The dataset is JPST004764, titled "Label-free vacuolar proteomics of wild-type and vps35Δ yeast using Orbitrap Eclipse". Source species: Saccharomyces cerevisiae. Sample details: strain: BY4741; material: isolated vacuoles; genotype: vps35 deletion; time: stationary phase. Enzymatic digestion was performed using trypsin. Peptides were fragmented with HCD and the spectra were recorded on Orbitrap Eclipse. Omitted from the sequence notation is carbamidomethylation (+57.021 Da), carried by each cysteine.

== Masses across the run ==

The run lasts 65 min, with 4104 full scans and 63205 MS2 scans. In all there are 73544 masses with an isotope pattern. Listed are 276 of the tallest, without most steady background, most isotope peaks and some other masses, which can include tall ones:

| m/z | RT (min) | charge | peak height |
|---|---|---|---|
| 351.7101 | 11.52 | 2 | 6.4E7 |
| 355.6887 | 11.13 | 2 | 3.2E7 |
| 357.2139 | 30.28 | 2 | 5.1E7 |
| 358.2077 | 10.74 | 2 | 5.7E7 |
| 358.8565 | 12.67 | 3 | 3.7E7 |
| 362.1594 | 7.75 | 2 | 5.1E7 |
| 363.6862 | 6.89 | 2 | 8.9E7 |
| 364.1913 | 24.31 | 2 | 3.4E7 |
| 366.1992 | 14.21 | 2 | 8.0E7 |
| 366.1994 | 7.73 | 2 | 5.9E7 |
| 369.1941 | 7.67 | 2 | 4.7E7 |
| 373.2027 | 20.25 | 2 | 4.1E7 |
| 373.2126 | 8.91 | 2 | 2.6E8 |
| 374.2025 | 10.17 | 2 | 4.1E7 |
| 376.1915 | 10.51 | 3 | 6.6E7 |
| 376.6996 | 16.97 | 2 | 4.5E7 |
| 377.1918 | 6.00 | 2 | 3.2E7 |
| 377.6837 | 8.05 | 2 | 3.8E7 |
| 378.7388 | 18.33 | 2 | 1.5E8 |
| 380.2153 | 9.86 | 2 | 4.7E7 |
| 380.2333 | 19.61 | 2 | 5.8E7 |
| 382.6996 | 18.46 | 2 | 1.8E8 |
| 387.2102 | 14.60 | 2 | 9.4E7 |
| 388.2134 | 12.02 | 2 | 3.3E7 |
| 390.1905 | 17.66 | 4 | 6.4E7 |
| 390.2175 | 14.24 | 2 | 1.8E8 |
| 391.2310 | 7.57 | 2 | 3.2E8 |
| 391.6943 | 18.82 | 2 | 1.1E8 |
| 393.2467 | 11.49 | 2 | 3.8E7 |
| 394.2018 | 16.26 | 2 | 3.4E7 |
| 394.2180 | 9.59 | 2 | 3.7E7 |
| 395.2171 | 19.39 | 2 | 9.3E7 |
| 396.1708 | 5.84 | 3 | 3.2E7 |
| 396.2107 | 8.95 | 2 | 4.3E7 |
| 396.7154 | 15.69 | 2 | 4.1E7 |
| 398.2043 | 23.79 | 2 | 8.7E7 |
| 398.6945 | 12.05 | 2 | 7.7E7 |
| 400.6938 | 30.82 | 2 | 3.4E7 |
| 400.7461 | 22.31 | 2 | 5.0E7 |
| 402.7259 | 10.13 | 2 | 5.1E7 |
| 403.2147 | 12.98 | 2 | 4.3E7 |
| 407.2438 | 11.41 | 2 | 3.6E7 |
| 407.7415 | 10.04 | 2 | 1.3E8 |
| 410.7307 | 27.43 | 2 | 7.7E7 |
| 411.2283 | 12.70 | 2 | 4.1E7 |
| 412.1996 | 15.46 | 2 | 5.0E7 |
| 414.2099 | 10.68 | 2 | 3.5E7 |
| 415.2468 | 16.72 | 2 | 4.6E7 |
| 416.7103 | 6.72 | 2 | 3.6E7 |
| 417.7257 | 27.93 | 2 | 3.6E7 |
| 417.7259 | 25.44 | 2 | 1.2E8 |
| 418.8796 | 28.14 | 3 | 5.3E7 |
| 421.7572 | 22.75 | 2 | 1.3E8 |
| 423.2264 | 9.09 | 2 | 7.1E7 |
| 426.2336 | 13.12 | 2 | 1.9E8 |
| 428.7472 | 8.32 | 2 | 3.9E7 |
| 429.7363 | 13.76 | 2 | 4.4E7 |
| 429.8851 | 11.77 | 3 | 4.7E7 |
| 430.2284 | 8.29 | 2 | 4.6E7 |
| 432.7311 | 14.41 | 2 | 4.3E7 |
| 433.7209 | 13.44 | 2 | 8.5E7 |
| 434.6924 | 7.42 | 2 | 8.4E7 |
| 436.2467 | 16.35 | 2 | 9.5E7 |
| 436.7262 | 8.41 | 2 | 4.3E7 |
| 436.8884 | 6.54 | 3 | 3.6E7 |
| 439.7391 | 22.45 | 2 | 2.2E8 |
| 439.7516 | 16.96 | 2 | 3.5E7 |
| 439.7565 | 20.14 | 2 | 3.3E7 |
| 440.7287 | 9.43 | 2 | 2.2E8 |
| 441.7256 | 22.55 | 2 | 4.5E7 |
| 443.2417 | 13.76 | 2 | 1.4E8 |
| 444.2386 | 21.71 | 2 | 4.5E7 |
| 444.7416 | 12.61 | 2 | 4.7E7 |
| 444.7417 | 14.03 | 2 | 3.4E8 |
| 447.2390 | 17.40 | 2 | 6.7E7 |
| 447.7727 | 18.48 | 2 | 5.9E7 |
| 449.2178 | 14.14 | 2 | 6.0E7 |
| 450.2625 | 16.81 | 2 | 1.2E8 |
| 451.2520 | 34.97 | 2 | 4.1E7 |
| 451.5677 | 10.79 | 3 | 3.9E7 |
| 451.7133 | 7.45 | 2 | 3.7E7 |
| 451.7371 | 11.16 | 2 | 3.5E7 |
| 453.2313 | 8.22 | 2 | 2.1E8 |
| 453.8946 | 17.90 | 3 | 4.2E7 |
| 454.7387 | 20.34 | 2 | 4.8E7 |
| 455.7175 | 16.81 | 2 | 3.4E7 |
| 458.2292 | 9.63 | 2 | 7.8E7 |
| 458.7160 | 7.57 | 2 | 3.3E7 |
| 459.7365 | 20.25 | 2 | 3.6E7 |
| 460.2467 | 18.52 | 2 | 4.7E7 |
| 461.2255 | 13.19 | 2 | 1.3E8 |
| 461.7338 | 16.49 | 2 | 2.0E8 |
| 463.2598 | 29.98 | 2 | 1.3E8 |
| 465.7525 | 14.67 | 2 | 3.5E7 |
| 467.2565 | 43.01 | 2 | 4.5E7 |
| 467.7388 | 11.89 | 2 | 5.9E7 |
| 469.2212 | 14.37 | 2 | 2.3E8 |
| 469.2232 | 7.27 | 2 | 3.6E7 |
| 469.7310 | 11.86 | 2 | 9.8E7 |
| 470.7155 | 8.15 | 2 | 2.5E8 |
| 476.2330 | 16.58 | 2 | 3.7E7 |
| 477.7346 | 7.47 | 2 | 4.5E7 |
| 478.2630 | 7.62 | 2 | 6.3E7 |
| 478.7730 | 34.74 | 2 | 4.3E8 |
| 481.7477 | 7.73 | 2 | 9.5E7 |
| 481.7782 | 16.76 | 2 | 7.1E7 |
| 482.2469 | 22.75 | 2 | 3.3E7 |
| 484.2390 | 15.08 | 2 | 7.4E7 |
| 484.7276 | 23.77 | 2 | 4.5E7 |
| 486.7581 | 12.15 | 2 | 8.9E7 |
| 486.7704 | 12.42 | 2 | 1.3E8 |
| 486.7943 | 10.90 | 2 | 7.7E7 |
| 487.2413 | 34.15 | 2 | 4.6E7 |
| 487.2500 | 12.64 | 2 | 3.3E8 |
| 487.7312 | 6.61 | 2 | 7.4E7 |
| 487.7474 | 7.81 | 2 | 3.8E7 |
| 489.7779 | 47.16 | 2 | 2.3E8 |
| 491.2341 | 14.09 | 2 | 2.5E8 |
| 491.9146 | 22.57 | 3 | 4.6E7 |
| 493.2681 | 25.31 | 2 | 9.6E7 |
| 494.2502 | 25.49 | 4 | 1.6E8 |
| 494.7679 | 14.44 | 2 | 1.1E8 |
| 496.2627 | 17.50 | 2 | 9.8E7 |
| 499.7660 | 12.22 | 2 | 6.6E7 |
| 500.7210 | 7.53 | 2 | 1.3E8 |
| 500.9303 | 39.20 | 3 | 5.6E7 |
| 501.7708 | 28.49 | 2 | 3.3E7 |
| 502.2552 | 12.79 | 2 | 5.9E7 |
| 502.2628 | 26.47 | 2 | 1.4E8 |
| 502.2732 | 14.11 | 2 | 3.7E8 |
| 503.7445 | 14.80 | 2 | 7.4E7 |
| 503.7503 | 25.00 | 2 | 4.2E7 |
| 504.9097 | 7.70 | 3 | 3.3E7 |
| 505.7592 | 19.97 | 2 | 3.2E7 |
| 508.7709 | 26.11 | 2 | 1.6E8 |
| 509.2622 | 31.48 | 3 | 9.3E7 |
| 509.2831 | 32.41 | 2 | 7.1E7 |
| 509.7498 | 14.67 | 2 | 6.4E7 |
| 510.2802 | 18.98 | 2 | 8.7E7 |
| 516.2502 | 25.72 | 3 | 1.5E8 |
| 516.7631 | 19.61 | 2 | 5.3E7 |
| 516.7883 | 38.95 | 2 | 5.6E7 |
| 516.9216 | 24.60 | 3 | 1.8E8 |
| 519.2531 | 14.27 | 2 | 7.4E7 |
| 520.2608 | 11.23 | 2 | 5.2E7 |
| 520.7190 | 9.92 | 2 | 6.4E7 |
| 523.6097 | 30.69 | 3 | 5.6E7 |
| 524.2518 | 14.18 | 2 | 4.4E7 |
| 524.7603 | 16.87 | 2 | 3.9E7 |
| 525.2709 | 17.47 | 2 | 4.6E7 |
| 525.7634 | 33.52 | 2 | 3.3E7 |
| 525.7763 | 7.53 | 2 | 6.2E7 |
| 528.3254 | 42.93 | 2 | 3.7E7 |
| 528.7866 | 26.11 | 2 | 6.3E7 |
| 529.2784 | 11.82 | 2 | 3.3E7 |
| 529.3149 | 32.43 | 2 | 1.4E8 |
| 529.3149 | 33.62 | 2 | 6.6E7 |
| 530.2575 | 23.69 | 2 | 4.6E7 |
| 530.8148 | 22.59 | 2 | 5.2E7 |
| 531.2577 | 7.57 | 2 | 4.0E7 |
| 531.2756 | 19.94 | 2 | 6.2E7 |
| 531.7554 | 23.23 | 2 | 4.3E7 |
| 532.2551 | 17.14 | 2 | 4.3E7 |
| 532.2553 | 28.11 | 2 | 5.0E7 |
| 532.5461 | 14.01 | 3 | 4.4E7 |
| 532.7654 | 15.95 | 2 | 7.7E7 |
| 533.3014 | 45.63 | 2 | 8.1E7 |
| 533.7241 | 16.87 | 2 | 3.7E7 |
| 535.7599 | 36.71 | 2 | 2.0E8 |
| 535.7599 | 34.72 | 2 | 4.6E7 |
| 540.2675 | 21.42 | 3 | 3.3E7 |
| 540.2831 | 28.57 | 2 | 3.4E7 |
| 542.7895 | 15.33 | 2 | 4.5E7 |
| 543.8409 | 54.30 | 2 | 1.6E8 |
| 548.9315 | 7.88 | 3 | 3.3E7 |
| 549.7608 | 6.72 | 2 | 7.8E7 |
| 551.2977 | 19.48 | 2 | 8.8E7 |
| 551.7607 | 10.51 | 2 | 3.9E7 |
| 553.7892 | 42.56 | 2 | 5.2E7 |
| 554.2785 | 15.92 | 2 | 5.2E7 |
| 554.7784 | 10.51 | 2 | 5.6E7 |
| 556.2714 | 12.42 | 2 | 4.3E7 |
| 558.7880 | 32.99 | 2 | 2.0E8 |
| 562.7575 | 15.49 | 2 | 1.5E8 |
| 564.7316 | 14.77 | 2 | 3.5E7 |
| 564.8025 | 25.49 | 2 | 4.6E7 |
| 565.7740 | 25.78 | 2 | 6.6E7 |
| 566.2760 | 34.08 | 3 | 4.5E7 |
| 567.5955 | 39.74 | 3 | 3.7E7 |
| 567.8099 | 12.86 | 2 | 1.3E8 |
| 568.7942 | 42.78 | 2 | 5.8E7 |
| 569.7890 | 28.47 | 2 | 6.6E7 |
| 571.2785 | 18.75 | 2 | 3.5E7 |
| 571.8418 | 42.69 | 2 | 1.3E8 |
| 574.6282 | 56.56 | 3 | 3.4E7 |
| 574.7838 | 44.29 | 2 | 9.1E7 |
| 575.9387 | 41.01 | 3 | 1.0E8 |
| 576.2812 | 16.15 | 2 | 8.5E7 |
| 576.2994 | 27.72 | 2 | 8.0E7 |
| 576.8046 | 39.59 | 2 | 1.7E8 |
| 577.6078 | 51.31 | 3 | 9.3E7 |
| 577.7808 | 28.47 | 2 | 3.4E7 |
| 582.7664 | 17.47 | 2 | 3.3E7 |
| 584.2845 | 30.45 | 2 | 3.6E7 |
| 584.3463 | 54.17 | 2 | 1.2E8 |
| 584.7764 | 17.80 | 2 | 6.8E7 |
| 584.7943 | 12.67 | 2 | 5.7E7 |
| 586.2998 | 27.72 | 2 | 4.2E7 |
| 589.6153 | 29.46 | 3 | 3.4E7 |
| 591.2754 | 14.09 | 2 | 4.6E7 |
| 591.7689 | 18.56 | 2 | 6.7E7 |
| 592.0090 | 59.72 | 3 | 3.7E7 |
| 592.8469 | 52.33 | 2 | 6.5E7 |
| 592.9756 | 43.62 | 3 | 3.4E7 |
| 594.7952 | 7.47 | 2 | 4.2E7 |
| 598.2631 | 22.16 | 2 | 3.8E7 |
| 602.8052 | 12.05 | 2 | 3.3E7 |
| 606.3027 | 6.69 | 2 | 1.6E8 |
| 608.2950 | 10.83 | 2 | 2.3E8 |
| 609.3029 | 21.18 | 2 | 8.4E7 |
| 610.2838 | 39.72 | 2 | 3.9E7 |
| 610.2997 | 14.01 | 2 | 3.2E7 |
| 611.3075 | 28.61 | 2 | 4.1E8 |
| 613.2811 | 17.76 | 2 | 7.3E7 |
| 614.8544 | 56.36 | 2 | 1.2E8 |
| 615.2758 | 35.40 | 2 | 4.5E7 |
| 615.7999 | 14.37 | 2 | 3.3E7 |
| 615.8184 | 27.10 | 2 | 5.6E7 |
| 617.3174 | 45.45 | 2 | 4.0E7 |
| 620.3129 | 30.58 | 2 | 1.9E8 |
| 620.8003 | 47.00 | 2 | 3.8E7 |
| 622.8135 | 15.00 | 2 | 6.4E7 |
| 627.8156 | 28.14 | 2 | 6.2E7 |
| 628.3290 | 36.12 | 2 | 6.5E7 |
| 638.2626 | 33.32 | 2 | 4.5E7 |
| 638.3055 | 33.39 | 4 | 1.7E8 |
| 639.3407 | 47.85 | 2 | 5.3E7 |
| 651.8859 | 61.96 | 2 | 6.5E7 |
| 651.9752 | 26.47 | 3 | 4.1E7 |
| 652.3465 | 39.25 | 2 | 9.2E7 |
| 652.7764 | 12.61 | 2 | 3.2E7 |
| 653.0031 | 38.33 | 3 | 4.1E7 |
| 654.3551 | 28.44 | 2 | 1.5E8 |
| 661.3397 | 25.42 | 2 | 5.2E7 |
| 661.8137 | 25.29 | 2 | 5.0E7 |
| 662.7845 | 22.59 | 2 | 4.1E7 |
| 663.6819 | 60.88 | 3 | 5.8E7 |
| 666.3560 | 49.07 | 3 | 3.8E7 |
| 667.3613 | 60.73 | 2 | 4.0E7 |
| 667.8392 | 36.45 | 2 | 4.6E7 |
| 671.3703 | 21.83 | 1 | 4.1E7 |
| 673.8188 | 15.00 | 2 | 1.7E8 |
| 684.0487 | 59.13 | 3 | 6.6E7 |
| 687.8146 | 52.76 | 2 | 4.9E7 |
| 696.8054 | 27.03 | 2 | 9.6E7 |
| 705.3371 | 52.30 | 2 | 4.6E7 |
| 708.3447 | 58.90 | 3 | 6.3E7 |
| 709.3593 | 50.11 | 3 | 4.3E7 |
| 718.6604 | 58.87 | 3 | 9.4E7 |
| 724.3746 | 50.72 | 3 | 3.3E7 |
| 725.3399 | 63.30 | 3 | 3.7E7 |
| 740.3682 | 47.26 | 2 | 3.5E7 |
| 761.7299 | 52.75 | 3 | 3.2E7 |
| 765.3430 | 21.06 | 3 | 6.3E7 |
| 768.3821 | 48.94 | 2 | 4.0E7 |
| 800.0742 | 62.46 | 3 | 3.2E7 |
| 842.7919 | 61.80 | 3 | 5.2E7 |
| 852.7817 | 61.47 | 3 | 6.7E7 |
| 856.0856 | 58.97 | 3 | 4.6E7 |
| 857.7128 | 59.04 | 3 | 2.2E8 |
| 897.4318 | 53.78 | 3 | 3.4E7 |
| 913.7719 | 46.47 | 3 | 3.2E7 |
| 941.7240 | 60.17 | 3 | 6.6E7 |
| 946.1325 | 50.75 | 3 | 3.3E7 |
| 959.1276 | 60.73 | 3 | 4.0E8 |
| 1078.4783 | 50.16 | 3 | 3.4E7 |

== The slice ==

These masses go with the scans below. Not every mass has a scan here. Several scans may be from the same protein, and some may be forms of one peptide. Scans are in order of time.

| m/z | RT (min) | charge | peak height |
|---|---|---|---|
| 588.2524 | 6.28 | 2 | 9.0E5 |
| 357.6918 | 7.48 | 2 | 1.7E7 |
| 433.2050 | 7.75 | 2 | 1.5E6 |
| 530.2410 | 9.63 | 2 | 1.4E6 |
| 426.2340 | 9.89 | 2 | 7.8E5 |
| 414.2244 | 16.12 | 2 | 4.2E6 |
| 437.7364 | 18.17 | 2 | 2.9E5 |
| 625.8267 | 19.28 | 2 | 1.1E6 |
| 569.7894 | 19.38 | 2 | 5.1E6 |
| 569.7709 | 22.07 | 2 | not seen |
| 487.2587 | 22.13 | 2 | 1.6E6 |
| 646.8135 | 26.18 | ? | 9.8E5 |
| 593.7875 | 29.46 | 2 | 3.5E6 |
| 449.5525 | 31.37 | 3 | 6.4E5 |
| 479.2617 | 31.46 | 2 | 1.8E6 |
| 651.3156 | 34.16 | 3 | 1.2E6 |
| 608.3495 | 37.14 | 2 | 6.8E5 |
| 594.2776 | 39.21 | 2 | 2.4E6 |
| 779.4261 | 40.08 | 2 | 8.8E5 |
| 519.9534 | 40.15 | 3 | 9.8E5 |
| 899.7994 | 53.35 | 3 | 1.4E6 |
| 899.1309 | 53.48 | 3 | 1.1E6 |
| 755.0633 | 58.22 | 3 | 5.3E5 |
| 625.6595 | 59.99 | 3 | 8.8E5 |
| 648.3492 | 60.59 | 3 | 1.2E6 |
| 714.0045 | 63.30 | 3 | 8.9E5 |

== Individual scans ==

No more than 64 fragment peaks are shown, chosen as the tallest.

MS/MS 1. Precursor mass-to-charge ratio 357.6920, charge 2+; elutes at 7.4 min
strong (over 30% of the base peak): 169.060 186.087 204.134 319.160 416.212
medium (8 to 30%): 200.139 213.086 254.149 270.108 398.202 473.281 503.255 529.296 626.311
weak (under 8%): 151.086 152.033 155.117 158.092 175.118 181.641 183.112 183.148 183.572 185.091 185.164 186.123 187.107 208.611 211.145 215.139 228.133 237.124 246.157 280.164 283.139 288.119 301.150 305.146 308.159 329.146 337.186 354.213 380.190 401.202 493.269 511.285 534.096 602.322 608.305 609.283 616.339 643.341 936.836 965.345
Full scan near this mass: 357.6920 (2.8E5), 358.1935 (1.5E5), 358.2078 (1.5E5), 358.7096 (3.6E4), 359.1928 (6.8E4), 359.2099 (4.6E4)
Proposed peptides:
* ANLPDGK | high, 99%
Peak annotations:
* 204.134 = y(2)
* 319.160 = y(3)
* 416.212 = y(4)
* 208.611 = y(4)^2+
* 529.296 = y(5)
* 643.341 = y(6)
* 186.087 = b(2)
* 186.123 = y(2)-H2O
* 187.107 = y(2)-NH3
* 301.150 = y(3)-H2O
* 398.202 = y(4)-H2O
* 511.285 = y(5)-H2O
* 626.311 = y(6)-NH3
* 169.060 = b(2)-NH3
* 158.092 = a(2)
* 183.148 = int LP-CO
* 185.091 = int PD-CO
* 200.139 = int NL-CO
* 211.145 = int LP
* 213.086 = int PD
* 228.133 = int NL
* 270.108 = int PDG

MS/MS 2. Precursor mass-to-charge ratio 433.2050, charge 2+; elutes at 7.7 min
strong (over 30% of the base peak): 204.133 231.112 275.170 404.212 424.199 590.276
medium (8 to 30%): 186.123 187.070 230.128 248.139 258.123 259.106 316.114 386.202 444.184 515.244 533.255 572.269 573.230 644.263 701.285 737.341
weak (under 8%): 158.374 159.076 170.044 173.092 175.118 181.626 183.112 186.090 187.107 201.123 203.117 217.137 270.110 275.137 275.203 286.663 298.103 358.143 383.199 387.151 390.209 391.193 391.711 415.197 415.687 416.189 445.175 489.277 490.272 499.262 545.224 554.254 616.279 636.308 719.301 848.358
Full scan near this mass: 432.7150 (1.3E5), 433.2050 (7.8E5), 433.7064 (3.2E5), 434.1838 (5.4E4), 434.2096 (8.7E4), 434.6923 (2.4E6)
Proposed peptides:
* QFGEEAGK | high, 99%
Peak annotations:
* 204.133 = y(2)
* 275.170 = y(3)
* 404.212 = y(4)
* 533.255 = y(5)
* 590.276 = y(6)
* 737.341 = y(7)
* 719.301 = b(7)
* 186.123 = y(2)-H2O
* 187.107 = y(2)-NH3
* 386.202 = y(4)-H2O
* 515.244 = y(5)-H2O
* 572.269 = y(6)-H2O
* 258.123 = b(2)-H2O
* 259.106 = b(2)-NH3
* 444.184 = b(4)-H2O
* 445.175 = b(4)-NH3
* 573.230 = b(5)-H2O
* 644.263 = b(6)-H2O
* 701.285 = b(7)-H2O
* 248.139 = a(2)
* 424.199 = precursor-H2O^2+
* 159.076 = int GE-CO
* 187.070 = int GE
* 298.103 = int GEE-H2O
* 316.114 = int GEE
* 387.151 = int GEEA

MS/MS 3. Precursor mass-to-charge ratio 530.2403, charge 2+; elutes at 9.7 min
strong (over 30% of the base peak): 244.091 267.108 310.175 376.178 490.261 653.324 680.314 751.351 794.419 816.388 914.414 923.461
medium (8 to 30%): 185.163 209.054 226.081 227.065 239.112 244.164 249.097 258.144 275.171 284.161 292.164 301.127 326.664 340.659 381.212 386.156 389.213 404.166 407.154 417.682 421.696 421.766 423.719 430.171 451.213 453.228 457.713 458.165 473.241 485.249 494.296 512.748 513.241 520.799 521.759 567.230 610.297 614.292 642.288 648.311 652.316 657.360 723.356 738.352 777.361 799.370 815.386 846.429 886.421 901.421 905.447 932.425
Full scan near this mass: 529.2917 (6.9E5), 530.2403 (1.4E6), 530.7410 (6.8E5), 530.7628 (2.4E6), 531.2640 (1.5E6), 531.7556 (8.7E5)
Proposed peptides:
* DQYYTNQK | high, 99%
Peak annotations:
* 275.171 = y(2)
* 389.213 = y(3)
* 490.261 = y(4)
* 653.324 = y(5)
* 816.388 = y(6)
* 244.091 = b(2)
* 407.154 = b(3)
* 258.144 = y(2)-NH3
* 226.081 = b(2)-H2O
* 227.065 = b(2)-NH3
Apparently also in the isolation window: HEHYLAYK/2 at m/z 530.76, with b(2) 267.108, y(2) 310.175, y(3) 381.212, b(3) 404.166, y(4) 494.296, b(4) 567.230, y(5) 657.360, b(5) 680.314, b(6) 751.351, y(6) 794.419, b(7) 914.414, y(7) 923.461

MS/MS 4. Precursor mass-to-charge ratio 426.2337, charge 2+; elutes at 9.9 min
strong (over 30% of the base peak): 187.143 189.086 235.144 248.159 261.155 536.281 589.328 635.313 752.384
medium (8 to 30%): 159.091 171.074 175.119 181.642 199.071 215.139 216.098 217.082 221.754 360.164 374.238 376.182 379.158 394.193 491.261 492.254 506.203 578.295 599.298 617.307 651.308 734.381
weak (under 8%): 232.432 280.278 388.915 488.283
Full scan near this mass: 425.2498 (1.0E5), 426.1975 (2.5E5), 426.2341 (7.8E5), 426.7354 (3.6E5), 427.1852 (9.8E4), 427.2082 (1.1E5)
Proposed peptides:
* VYTNINK | high, 99%
Peak annotations:
* 261.155 = y(2)
* 374.238 = y(3)
* 488.283 = y(4)
* 589.328 = y(5)
* 752.384 = y(6)
* 734.381 = y(6)-H2O
* 235.144 = a(2)
* 379.158 = int YTN

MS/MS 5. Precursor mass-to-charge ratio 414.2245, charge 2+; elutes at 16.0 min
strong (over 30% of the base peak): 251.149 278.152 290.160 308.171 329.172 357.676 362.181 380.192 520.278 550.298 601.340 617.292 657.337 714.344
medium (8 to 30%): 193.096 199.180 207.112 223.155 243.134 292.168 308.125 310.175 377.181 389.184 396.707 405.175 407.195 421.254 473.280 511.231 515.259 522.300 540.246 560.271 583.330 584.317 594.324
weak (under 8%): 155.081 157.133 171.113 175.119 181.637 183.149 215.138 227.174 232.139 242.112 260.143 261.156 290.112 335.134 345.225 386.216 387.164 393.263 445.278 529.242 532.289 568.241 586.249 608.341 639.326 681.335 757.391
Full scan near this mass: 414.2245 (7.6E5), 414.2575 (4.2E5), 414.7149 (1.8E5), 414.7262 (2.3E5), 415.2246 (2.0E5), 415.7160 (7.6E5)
Proposed peptides:
* GLHLEMK | high, 98%
Peak annotations:
* 278.152 = y(2)
* 407.195 = y(3)
* 520.278 = y(4)
* 657.337 = y(5)
* 329.172 = y(5)^2+
* 171.113 = b(2)
* 308.171 = b(3)
* 421.254 = b(4)
* 550.298 = b(5)
* 681.335 = b(6)
* 260.143 = y(2)-H2O
* 389.184 = y(3)-H2O
* 639.326 = y(5)-H2O
* 290.160 = b(3)-H2O
* 532.289 = b(5)-H2O
* 393.263 = a(4)
* 522.300 = a(5)
* 215.138 = int LE-CO
* 223.155 = int LH-CO
* 243.134 = int LE
* 251.149 = int LH
* 362.181 = int HLE-H2O
* 380.192 = int HLE
* 511.231 = int HLEM

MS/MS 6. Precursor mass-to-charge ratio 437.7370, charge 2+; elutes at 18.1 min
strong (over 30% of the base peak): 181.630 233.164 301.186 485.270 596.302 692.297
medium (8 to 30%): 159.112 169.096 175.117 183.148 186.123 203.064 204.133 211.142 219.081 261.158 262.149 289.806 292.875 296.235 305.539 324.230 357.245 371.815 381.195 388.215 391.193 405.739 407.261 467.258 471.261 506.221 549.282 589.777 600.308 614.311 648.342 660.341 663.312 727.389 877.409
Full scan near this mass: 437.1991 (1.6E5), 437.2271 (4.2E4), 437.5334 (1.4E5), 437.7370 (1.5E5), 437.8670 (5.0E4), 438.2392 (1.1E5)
Proposed peptides:
* FLEPSPGK | high, 99%
Peak annotations:
* 204.133 = y(2)
* 301.186 = y(3)
* 388.215 = y(4)
* 485.270 = y(5)
* 614.311 = y(6)
* 727.389 = y(7)
* 261.158 = b(2)
* 186.123 = y(2)-H2O
* 467.258 = y(5)-H2O
* 596.302 = y(6)-H2O
* 233.164 = a(2)

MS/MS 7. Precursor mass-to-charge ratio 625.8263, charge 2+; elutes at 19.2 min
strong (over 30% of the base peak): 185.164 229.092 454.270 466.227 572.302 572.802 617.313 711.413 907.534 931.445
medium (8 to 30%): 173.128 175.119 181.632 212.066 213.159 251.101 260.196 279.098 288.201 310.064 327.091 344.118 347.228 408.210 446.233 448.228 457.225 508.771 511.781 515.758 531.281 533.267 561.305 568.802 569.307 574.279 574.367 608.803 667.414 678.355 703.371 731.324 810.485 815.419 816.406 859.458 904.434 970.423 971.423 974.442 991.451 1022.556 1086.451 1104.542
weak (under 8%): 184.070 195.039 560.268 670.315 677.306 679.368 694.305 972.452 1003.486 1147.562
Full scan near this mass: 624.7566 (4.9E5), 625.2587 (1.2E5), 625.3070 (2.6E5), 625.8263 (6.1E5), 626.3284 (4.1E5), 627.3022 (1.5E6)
Proposed peptides:
* NNDPVHNISLK | high, 99%
Peak annotations:
* 260.196 = y(2)
* 347.228 = y(3)
* 574.367 = y(5)
* 711.413 = y(6)
* 810.485 = y(7)
* 907.534 = y(8)
* 454.270 = y(8)^2+
* 1022.556 = y(9)
* 511.781 = y(9)^2+
* 568.802 = y(10)^2+
* 229.092 = b(2)
* 344.118 = b(3)
* 677.306 = b(6)
* 904.434 = b(8)
* 991.451 = b(9)
* 1104.542 = b(10)
* 212.066 = b(2)-NH3
* 327.091 = b(3)-NH3
* 974.442 = b(9)-NH3
* 617.313 = precursor-NH3^2+
* 448.228 = int PVHN
* 569.307 = y(10)^2+ isotope

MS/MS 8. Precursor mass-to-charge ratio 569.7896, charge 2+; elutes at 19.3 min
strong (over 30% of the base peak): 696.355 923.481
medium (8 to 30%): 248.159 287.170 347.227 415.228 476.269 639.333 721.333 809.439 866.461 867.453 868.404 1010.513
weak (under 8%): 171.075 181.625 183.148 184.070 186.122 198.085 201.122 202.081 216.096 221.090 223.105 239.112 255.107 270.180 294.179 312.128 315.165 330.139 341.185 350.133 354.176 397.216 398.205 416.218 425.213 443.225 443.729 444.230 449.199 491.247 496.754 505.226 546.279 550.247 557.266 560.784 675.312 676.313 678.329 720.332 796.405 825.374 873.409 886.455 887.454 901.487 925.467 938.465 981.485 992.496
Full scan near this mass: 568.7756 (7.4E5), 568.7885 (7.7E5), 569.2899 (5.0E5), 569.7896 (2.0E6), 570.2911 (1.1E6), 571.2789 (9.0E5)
Proposed peptides:
* GASGGIGYEVTK | high, 99%
Peak annotations:
* 248.159 = y(2)
* 347.227 = y(3)
* 476.269 = y(4)
* 639.333 = y(5)
* 696.355 = y(6)
* 809.439 = y(7)
* 866.461 = y(8)
* 923.481 = y(9)
* 1010.513 = y(10)
* 216.096 = b(3)
* 330.139 = b(5)
* 443.225 = b(6)
* 992.496 = y(10)-H2O
* 496.754 = y(10)-H2O^2+
* 198.085 = b(3)-H2O
* 255.107 = b(4)-H2O
* 312.128 = b(5)-H2O
* 425.213 = b(6)-H2O
* 873.409 = b(10)-H2O
* 415.228 = a(6)
* 560.784 = precursor-H2O^2+
* 184.070 = int SGG-H2O
* 201.122 = int VT
* 202.081 = int SGG
* 221.090 = int GY
* 315.165 = int SGGI
* 350.133 = int GYE
* 449.199 = int GYEV

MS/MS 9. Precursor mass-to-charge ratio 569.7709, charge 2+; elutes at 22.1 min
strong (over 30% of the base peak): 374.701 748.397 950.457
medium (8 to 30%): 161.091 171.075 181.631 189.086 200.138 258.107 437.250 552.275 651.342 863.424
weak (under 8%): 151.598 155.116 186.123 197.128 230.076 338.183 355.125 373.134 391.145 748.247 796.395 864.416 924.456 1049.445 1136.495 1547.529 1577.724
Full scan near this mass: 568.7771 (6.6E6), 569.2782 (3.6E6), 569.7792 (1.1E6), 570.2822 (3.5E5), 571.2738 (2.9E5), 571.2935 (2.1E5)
Proposed peptides:
* STSDPVDVYR | high, 99%
Peak annotations:
* 338.183 = y(2)
* 437.250 = y(3)
* 552.275 = y(4)
* 651.342 = y(5)
* 748.397 = y(6)
* 374.701 = y(6)^2+
* 863.424 = y(7)
* 950.457 = y(8)
* 189.086 = b(2)
* 391.145 = b(4)
* 171.075 = b(2)-H2O
* 258.107 = b(3)-H2O
* 373.134 = b(4)-H2O
* 161.091 = a(2)
* 197.128 = int PV

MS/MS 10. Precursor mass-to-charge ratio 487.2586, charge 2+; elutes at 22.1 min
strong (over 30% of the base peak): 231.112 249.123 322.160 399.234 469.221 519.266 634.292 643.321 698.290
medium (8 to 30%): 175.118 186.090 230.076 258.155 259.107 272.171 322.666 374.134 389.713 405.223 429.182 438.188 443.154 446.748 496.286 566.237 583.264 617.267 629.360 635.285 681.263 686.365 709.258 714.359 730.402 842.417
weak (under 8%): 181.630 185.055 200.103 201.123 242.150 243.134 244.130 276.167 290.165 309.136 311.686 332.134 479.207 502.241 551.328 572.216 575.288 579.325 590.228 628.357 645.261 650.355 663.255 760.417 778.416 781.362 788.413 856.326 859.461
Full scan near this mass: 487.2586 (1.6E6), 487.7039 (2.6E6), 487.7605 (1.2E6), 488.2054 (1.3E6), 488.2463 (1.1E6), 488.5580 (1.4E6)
Proposed peptides:
* RLEPM(+15.99)AQL | high, 99%
Peak annotations:
* 575.288 = y(5)
* 399.234 = b(3)
* 496.286 = b(4)
* 643.321 = b(5)
* 714.359 = b(6)
* 842.417 = b(7)
* 242.150 = y(2)-H2O
* 243.134 = y(2)-NH3
* 579.325 = b(5)-CH4SO
* 778.416 = b(7)-CH4SO
* 686.365 = a(6)

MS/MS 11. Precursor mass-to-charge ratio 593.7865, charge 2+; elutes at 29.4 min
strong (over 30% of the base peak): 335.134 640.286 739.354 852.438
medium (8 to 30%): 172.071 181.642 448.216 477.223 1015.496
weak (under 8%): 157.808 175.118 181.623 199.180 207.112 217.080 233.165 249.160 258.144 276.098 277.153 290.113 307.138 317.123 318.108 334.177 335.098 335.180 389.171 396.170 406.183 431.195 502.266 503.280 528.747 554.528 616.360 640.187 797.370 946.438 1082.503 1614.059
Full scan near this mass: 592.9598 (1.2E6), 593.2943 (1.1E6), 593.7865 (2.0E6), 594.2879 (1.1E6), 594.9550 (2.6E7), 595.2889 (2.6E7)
Proposed peptides:
* NGYLVYACAR | high, 99%
Peak annotations:
* 175.118 = y(1)
* 406.183 = y(3)
* 477.223 = y(4)
* 640.286 = y(5)
* 739.354 = y(6)
* 852.438 = y(7)
* 1015.496 = y(8)
* 172.071 = b(2)
* 335.134 = b(3)
* 448.216 = b(4)
* 317.123 = b(3)-H2O
* 318.108 = b(3)-NH3
* 431.195 = b(4)-NH3
* 307.138 = a(3)
* 249.160 = int YL-CO
* 277.153 = int YL
* 334.177 = int GYL

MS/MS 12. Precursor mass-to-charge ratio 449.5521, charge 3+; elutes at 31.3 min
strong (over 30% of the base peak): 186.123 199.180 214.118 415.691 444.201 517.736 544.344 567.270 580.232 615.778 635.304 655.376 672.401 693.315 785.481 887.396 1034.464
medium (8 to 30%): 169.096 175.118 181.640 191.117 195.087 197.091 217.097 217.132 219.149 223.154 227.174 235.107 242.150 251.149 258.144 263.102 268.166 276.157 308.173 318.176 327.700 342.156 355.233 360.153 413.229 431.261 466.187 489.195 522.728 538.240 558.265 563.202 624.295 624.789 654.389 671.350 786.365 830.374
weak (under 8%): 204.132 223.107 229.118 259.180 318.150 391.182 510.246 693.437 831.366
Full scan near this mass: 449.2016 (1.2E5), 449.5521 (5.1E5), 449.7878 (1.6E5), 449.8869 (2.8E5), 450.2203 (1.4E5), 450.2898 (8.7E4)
Proposed peptides:
* VNVFGHINMCR | high, 99%
Peak annotations:
* 175.118 = y(1)
* 466.187 = y(3)
* 580.232 = y(4)
* 693.315 = y(5)
* 830.374 = y(6)
* 415.691 = y(6)^2+
* 887.396 = y(7)
* 444.201 = y(7)^2+
* 1034.464 = y(8)
* 517.736 = y(8)^2+
* 567.270 = y(9)^2+
* 624.295 = y(10)^2+
* 214.118 = b(2)
* 563.202 = y(4)-NH3
* 615.778 = y(10)-NH3^2+
* 197.091 = b(2)-NH3
* 186.123 = a(2)
* 195.087 = int GH
* 223.154 = int HI-CO
* 251.149 = int HI
* 308.173 = int GHI
* 342.156 = int FGH
Apparently also in the isolation window: ILQILNGK/2 at m/z 449.79, with y(2) 204.132, b(2) 227.174, y(3) 318.176, b(3) 355.233, y(4) 431.261, y(5) 544.344, y(6) 672.401, y(7) 785.481

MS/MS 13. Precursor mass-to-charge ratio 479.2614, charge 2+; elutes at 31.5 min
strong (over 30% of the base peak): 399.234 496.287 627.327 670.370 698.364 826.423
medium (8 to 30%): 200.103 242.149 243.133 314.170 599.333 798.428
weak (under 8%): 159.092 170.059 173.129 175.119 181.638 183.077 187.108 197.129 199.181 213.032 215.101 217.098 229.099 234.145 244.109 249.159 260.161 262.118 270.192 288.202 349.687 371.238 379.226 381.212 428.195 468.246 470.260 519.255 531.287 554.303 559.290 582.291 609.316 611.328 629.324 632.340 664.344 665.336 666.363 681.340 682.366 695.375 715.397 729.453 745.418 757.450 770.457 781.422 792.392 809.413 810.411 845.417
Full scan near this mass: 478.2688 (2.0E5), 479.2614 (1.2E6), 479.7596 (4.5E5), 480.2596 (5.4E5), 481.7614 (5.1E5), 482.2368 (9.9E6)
Relative to scan 10, this peptide measures about 15.99 Da lighter. The peaks in common include that scan's b(3) and b(4). Moved by the same mass: that scan's b(5) to 627.327, b(6) to 698.364, b(7) to 826.423, y(5) to 559.290.
Proposed peptides:
* RLEPMAQL | high, 99%
Peak annotations:
* 260.161 = y(2)
* 559.290 = y(5)
* 270.192 = b(2)
* 399.234 = b(3)
* 496.287 = b(4)
* 627.327 = b(5)
* 314.170 = b(5)^2+
* 698.364 = b(6)
* 349.687 = b(6)^2+
* 826.423 = b(7)
* 242.149 = y(2)-H2O
* 243.133 = y(2)-NH3
* 609.316 = b(5)-H2O
* 681.340 = b(6)-NH3
* 371.238 = a(3)
* 599.333 = a(5)
* 670.370 = a(6)
* 798.428 = a(7)
* 470.260 = precursor-H2O^2+
* 200.103 = int AQ
* 229.099 = int PM
* 428.195 = int PMAQ

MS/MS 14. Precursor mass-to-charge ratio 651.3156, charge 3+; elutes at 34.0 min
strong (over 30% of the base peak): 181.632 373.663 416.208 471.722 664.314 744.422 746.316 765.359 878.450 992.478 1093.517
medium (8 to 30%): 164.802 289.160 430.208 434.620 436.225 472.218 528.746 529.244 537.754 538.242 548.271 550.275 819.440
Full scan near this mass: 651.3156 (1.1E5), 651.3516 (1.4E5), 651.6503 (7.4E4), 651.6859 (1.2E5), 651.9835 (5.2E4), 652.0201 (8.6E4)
Proposed peptides:
* HEHLNDITNLTNNFGGR | high, 99%
Peak annotations:
* 289.160 = y(3)
* 436.225 = y(4)
* 550.275 = y(5)
* 664.314 = y(6)
* 765.359 = y(7)
* 878.450 = y(8)
* 992.478 = y(9)
* 1093.517 = y(10)
* 746.316 = b(6)
* 373.663 = b(6)^2+
* 430.208 = b(7)^2+
* 537.754 = b(9)^2+
* 471.722 = b(8)-H2O^2+
* 472.218 = b(8)-NH3^2+
* 528.746 = b(9)-H2O^2+
* 529.244 = b(9)-NH3^2+

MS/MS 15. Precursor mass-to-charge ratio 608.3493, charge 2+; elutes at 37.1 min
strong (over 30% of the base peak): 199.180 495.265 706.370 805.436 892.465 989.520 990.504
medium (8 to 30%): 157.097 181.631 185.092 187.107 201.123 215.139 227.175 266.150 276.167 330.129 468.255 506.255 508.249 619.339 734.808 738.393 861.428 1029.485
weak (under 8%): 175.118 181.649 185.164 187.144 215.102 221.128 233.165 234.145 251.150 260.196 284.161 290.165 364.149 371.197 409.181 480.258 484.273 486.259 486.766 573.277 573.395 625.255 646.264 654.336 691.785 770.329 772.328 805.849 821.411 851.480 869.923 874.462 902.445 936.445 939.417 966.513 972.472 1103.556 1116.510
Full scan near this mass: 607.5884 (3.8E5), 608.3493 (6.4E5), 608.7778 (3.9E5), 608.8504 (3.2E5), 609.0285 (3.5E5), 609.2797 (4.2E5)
Proposed peptides:
* ILPSVSLTETR | high, 99%
Peak annotations:
* 175.118 = y(1)
* 276.167 = y(2)
* 506.255 = y(4)
* 619.339 = y(5)
* 706.370 = y(6)
* 805.436 = y(7)
* 892.465 = y(8)
* 989.520 = y(9)
* 495.265 = y(9)^2+
* 227.175 = b(2)
* 874.462 = y(8)-H2O
* 486.259 = y(9)-H2O^2+
* 199.180 = a(2)
* 157.097 = int PS-CO
* 185.092 = int PS
* 187.107 = int SV
* 187.144 = int LT-CO
* 201.123 = int SL
* 215.139 = int LT
* 266.150 = int PSV-H2O
* 284.161 = int PSV
* 484.273 = int PSVSL

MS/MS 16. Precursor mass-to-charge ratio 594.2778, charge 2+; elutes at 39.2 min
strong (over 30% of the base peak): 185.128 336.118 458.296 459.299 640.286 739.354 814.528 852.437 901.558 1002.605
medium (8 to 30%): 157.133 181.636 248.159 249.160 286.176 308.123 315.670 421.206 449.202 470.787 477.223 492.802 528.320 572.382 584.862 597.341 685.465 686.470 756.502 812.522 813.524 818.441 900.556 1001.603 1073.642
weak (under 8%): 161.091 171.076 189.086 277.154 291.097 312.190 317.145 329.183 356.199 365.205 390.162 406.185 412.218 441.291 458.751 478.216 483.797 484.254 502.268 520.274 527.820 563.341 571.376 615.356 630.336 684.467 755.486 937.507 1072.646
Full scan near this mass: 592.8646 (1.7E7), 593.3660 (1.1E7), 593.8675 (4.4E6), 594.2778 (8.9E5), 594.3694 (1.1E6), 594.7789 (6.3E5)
Against scan 11, this peptide measures about 0.98 Da heavier. The peaks in common include that scan's y(3), y(4), y(5), y(6) and y(7). Shifted by that mass: that scan's b(3) to 336.118, b(4) to 449.202.
Proposed peptides:
* N(+0.98)GYLVYACAR | high, 98%
Peak annotations:
* 406.185 = y(3)
* 477.223 = y(4)
* 640.286 = y(5)
* 739.354 = y(6)
* 852.437 = y(7)
* 336.118 = b(3)
* 449.202 = b(4)
* 308.123 = a(3)
* 421.206 = a(4)

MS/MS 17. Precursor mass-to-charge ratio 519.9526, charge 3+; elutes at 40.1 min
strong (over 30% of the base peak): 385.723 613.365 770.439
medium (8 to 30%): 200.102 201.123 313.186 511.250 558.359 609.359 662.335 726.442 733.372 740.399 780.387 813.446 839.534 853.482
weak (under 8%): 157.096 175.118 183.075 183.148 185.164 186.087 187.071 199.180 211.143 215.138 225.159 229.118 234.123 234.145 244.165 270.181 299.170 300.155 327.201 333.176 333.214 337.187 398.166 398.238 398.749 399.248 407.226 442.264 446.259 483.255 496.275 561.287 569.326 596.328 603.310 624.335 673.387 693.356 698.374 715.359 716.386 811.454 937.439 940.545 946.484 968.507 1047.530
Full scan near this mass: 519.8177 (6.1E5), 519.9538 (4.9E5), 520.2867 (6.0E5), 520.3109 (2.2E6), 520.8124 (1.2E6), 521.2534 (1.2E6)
Proposed peptides:
* VINAITGGVATDIADK | fairly high, 90%
Peak annotations:
* 333.176 = y(3)
* 446.259 = y(4)
* 561.287 = y(5)
* 662.335 = y(6)
* 733.372 = y(7)
* 946.484 = y(10)
* 1047.530 = y(11)
* 327.201 = b(3)
* 398.238 = b(4)
* 715.359 = y(7)-H2O
* 185.164 = a(2)

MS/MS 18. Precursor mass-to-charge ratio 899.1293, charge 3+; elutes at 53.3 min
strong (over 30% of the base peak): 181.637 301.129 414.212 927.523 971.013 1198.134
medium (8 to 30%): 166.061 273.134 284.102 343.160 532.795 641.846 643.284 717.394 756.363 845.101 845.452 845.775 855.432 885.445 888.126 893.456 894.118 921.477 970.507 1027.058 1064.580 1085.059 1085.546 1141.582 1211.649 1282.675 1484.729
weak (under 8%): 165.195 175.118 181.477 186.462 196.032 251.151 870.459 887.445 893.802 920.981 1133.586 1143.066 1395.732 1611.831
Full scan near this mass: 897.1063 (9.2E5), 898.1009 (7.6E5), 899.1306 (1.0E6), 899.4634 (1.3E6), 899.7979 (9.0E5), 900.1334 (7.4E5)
Proposed peptides:
* YHLNDIVTEQSIAFHPLTAEQLR | high, 99%
Peak annotations:
* 175.118 = y(1)
* 717.394 = y(6)
* 927.523 = y(8)
* 1064.580 = y(9)
* 532.795 = y(9)^2+
* 1211.649 = y(10)
* 1282.675 = y(11)
* 641.846 = y(11)^2+
* 870.459 = y(15)^2+
* 920.981 = y(16)^2+
* 970.507 = y(17)^2+
* 1027.058 = y(18)^2+
* 1141.582 = y(20)^2+
* 1198.134 = y(21)^2+
* 301.129 = b(2)
* 414.212 = b(3)
* 643.284 = b(5)
* 756.363 = b(6)
* 855.432 = b(7)
* 1484.729 = b(13)
* 273.134 = a(2)
* 893.456 = precursor-NH3^3+
* 251.151 = int HL
* 343.160 = int LND
* 921.477 = y(16)^2+ isotope
* 971.013 = y(17)^2+ isotope

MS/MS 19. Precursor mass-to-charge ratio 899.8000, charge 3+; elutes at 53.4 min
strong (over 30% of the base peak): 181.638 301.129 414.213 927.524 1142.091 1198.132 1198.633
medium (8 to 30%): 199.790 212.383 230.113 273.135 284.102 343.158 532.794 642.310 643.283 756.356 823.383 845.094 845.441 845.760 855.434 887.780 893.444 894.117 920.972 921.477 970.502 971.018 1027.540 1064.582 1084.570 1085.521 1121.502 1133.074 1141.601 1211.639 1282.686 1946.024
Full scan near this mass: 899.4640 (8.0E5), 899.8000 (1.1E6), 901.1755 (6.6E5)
Proposed peptides:
* YHLNDIVTEQSIAFHPLTAEQLR at M+2 | high, 99%
Peak annotations:
* 927.524 = y(8)
* 1064.582 = y(9)
* 532.794 = y(9)^2+
* 1211.639 = y(10)
* 1282.686 = y(11)
* 920.972 = y(16)^2+
* 1084.570 = y(19)^2+
* 1198.132 = y(21)^2+
* 301.129 = b(2)
* 414.213 = b(3)
* 643.283 = b(5)
* 855.434 = b(7)
* 1085.521 = b(9)
* 1133.074 = y(20)-NH3^2+
* 273.135 = a(2)
* 343.158 = int LND
* 921.477 = y(16)^2+ isotope
* 1198.633 = y(21)^2+ isotope

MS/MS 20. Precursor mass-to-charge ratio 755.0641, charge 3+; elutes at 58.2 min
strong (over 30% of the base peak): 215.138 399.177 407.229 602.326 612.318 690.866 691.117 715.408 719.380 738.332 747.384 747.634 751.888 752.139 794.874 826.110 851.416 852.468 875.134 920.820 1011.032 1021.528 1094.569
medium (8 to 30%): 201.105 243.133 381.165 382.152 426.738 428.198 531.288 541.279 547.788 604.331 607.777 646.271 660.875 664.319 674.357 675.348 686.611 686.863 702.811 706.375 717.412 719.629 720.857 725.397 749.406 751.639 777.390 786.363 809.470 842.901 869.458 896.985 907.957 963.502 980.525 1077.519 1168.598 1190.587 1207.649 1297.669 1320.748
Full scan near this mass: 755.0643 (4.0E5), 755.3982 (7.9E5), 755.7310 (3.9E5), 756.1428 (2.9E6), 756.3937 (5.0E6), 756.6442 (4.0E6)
Proposed peptides:
* LEPMAQLAIQFGNDSIKPYK | fairly high, 90%
Peak annotations:
* 407.229 = y(3)
* 1021.528 = y(9)
* 1168.598 = y(10)
* 896.985 = y(16)^2+
* 1011.032 = y(18)^2+
* 674.357 = y(18)^3+
* 243.133 = b(2)
* 852.468 = y(15)-H2O^2+
* 215.138 = a(2)

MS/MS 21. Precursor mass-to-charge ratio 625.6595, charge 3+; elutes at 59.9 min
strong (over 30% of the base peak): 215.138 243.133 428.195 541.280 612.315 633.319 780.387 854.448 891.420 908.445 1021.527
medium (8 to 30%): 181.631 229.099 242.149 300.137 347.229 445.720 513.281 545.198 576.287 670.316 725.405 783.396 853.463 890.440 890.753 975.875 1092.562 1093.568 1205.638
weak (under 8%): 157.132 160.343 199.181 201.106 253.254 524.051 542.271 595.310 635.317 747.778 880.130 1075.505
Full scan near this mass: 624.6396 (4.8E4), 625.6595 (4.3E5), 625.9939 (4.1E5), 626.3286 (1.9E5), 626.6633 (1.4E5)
Relative to scan 20, the neutral mass is about 388.21 Da lighter. The peaks in common include that scan's b(2). Moved by the same mass: scan 20's y(9) to 633.319 (y(6) here), y(10) to 780.387 (y(7) here).
Proposed peptides:
* LEPMAQLAIQFGNDSIK | high, 99%
Peak annotations:
* 347.229 = y(3)
* 633.319 = y(6)
* 780.387 = y(7)
* 908.445 = y(8)
* 1021.527 = y(9)
* 1092.562 = y(10)
* 1205.638 = y(11)
* 243.133 = b(2)
* 542.271 = b(5)
* 670.316 = b(6)
* 783.396 = b(7)
* 854.448 = b(8)
* 890.440 = y(8)-H2O
* 891.420 = y(8)-NH3
* 445.720 = y(8)-H2O^2+
* 215.138 = a(2)
* 201.106 = int PM-CO
* 229.099 = int PM
* 242.149 = int QL
* 300.137 = int PMA
* 428.195 = int PMAQ
* 541.280 = int PMAQL
* 612.315 = int PMAQLA
* 1093.568 = y(10) isotope

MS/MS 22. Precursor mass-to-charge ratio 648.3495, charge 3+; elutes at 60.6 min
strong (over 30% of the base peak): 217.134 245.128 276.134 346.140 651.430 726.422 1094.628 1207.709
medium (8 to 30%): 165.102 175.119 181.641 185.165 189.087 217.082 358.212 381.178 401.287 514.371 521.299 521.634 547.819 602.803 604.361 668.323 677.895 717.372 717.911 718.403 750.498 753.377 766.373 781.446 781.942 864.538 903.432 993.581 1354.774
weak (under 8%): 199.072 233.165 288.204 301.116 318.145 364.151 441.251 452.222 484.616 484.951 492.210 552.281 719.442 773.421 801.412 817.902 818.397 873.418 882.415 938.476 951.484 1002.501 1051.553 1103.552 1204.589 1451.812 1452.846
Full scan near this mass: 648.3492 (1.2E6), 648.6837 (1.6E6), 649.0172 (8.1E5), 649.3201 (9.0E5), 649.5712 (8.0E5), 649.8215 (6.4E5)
Proposed peptides:
* DTFQPFLTENVHLLLR | high, 99%
Peak annotations:
* 175.119 = y(1)
* 288.204 = y(2)
* 401.287 = y(3)
* 514.371 = y(4)
* 651.430 = y(5)
* 750.498 = y(6)
* 864.538 = y(7)
* 993.581 = y(8)
* 1094.628 = y(9)
* 547.819 = y(9)^2+
* 1207.709 = y(10)
* 604.361 = y(10)^2+
* 1354.774 = y(11)
* 677.895 = y(11)^2+
* 726.422 = y(12)^2+
* 217.082 = b(2)
* 364.151 = b(3)
* 492.210 = b(4)
* 717.911 = y(12)-NH3^2+
* 781.446 = y(13)-H2O^2+
* 781.942 = y(13)-NH3^2+
* 199.072 = b(2)-H2O
* 346.140 = b(3)-H2O
* 189.087 = a(2)
* 217.134 = int PF-CO
* 245.128 = int PF
* 276.134 = int FQ
* 358.212 = int PFL

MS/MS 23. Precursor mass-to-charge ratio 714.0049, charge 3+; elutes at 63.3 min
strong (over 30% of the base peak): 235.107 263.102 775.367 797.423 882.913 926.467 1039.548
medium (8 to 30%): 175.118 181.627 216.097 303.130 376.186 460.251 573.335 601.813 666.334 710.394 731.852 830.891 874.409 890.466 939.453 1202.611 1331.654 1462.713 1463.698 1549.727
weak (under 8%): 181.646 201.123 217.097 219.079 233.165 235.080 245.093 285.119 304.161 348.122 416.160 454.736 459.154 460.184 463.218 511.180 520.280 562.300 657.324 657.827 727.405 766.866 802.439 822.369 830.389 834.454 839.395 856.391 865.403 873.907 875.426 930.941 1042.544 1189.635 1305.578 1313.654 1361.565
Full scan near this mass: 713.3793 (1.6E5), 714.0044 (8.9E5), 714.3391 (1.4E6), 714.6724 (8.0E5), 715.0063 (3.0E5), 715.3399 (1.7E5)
Proposed peptides:
* DFISQSMEYLESHLGVER | high, 99%
Peak annotations:
* 175.118 = y(1)
* 304.161 = y(2)
* 460.251 = y(4)
* 573.335 = y(5)
* 710.394 = y(6)
* 797.423 = y(7)
* 926.467 = y(8)
* 1039.548 = y(9)
* 520.280 = y(9)^2+
* 1202.611 = y(10)
* 601.813 = y(10)^2+
* 1331.654 = y(11)
* 666.334 = y(11)^2+
* 731.852 = y(12)^2+
* 1549.727 = y(13)
* 775.367 = y(13)^2+
* 839.395 = y(14)^2+
* 882.913 = y(15)^2+
* 939.453 = y(16)^2+
* 263.102 = b(2)
* 376.186 = b(3)
* 463.218 = b(4)
* 454.736 = y(8)-H2O^2+
* 1313.654 = y(11)-H2O
* 657.324 = y(11)-H2O^2+
* 830.389 = y(14)-H2O^2+
* 830.891 = y(14)-NH3^2+
* 873.907 = y(15)-H2O^2+
* 930.941 = y(16)-NH3^2+
* 245.093 = b(2)-H2O
* 235.107 = a(2)
* 201.123 = int IS
* 216.097 = int SQ
* 219.079 = int SM
* 285.119 = int SQS-H2O
* 303.130 = int SQS
* 348.122 = int SME
* 511.180 = int SMEY
* 657.827 = y(11)-H2O^2+ isotope
* 874.409 = y(15)-H2O^2+ isotope

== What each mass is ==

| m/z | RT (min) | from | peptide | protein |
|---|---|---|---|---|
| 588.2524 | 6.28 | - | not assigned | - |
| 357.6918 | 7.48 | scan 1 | ANLPDGK | AYR1 |
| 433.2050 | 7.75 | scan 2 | QFGEEAGK | ADE57 |
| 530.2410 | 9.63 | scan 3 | DQYYTNQK | CKA1 |
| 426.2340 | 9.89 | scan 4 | VYTNINK | CKA1 |
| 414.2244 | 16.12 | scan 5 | GLHLEMK | AYR1 |
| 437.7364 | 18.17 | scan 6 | FLEPSPGK | NSA1 |
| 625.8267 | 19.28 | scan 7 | NNDPVHNISLK | KAP120 |
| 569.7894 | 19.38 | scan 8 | GASGGIGYEVTK | AYR1 |
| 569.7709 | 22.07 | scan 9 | STSDPVDVYR | AYR1 |
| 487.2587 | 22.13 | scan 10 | RLEPM(+15.99)AQL | AYR1 |
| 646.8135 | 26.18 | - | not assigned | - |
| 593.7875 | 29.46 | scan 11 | NGYLVYACAR | AYR1 |
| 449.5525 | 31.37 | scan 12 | VNVFGHINMCR | AYR1 |
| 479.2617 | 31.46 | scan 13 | RLEPMAQL | AYR1 |
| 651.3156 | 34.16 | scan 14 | HEHLNDITNLTNNFGGR | ILV6 |
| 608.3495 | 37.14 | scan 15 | ILPSVSLTETR | KAP120 |
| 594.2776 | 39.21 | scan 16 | N(+0.98)GYLVYACAR | AYR1 |
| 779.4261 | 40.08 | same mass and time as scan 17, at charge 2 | VINAITGGVATDIADK | AYR1 |
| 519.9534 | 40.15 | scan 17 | VINAITGGVATDIADK | AYR1 |
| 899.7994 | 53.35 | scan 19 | YHLNDIVTEQSIAFHPLTAEQLR at M+2 | KAP120 |
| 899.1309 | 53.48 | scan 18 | YHLNDIVTEQSIAFHPLTAEQLR | KAP120 |
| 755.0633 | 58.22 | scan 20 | LEPMAQLAIQFGNDSIKPYK | AYR1 |
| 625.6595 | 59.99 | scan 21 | LEPMAQLAIQFGNDSIK | AYR1 |
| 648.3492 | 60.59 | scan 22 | DTFQPFLTENVHLLLR | KAP120 |
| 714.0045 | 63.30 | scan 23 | DFISQSMEYLESHLGVER | KAP120 |

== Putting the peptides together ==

- Scans 1, 5, 8, 9, 10, 11, 12, 13, 16, 17, 20 and 21: 10 peptides of NADPH-dependent 1-acyldihydroxyacetone phosphate reductase (AYR1, P40471). These scans cover residues 16-27, 32-62, 80-86, 116-126, 170-176, 182-197 and 243-252 of its 297 residues.
- Scans 3 and 4: 2 peptides of Casein kinase II subunit alpha (CKA1, P15790). These scans cover residues 11-17 and 104-111 of its 372 residues.
- Scans 7, 15, 18, 19, 22 and 23: 5 peptides of Importin beta-like protein KAP120 (KAP120, Q02932). These scans cover residues 568-583, 585-595, 946-968 and 975-1003 of its 1032 residues.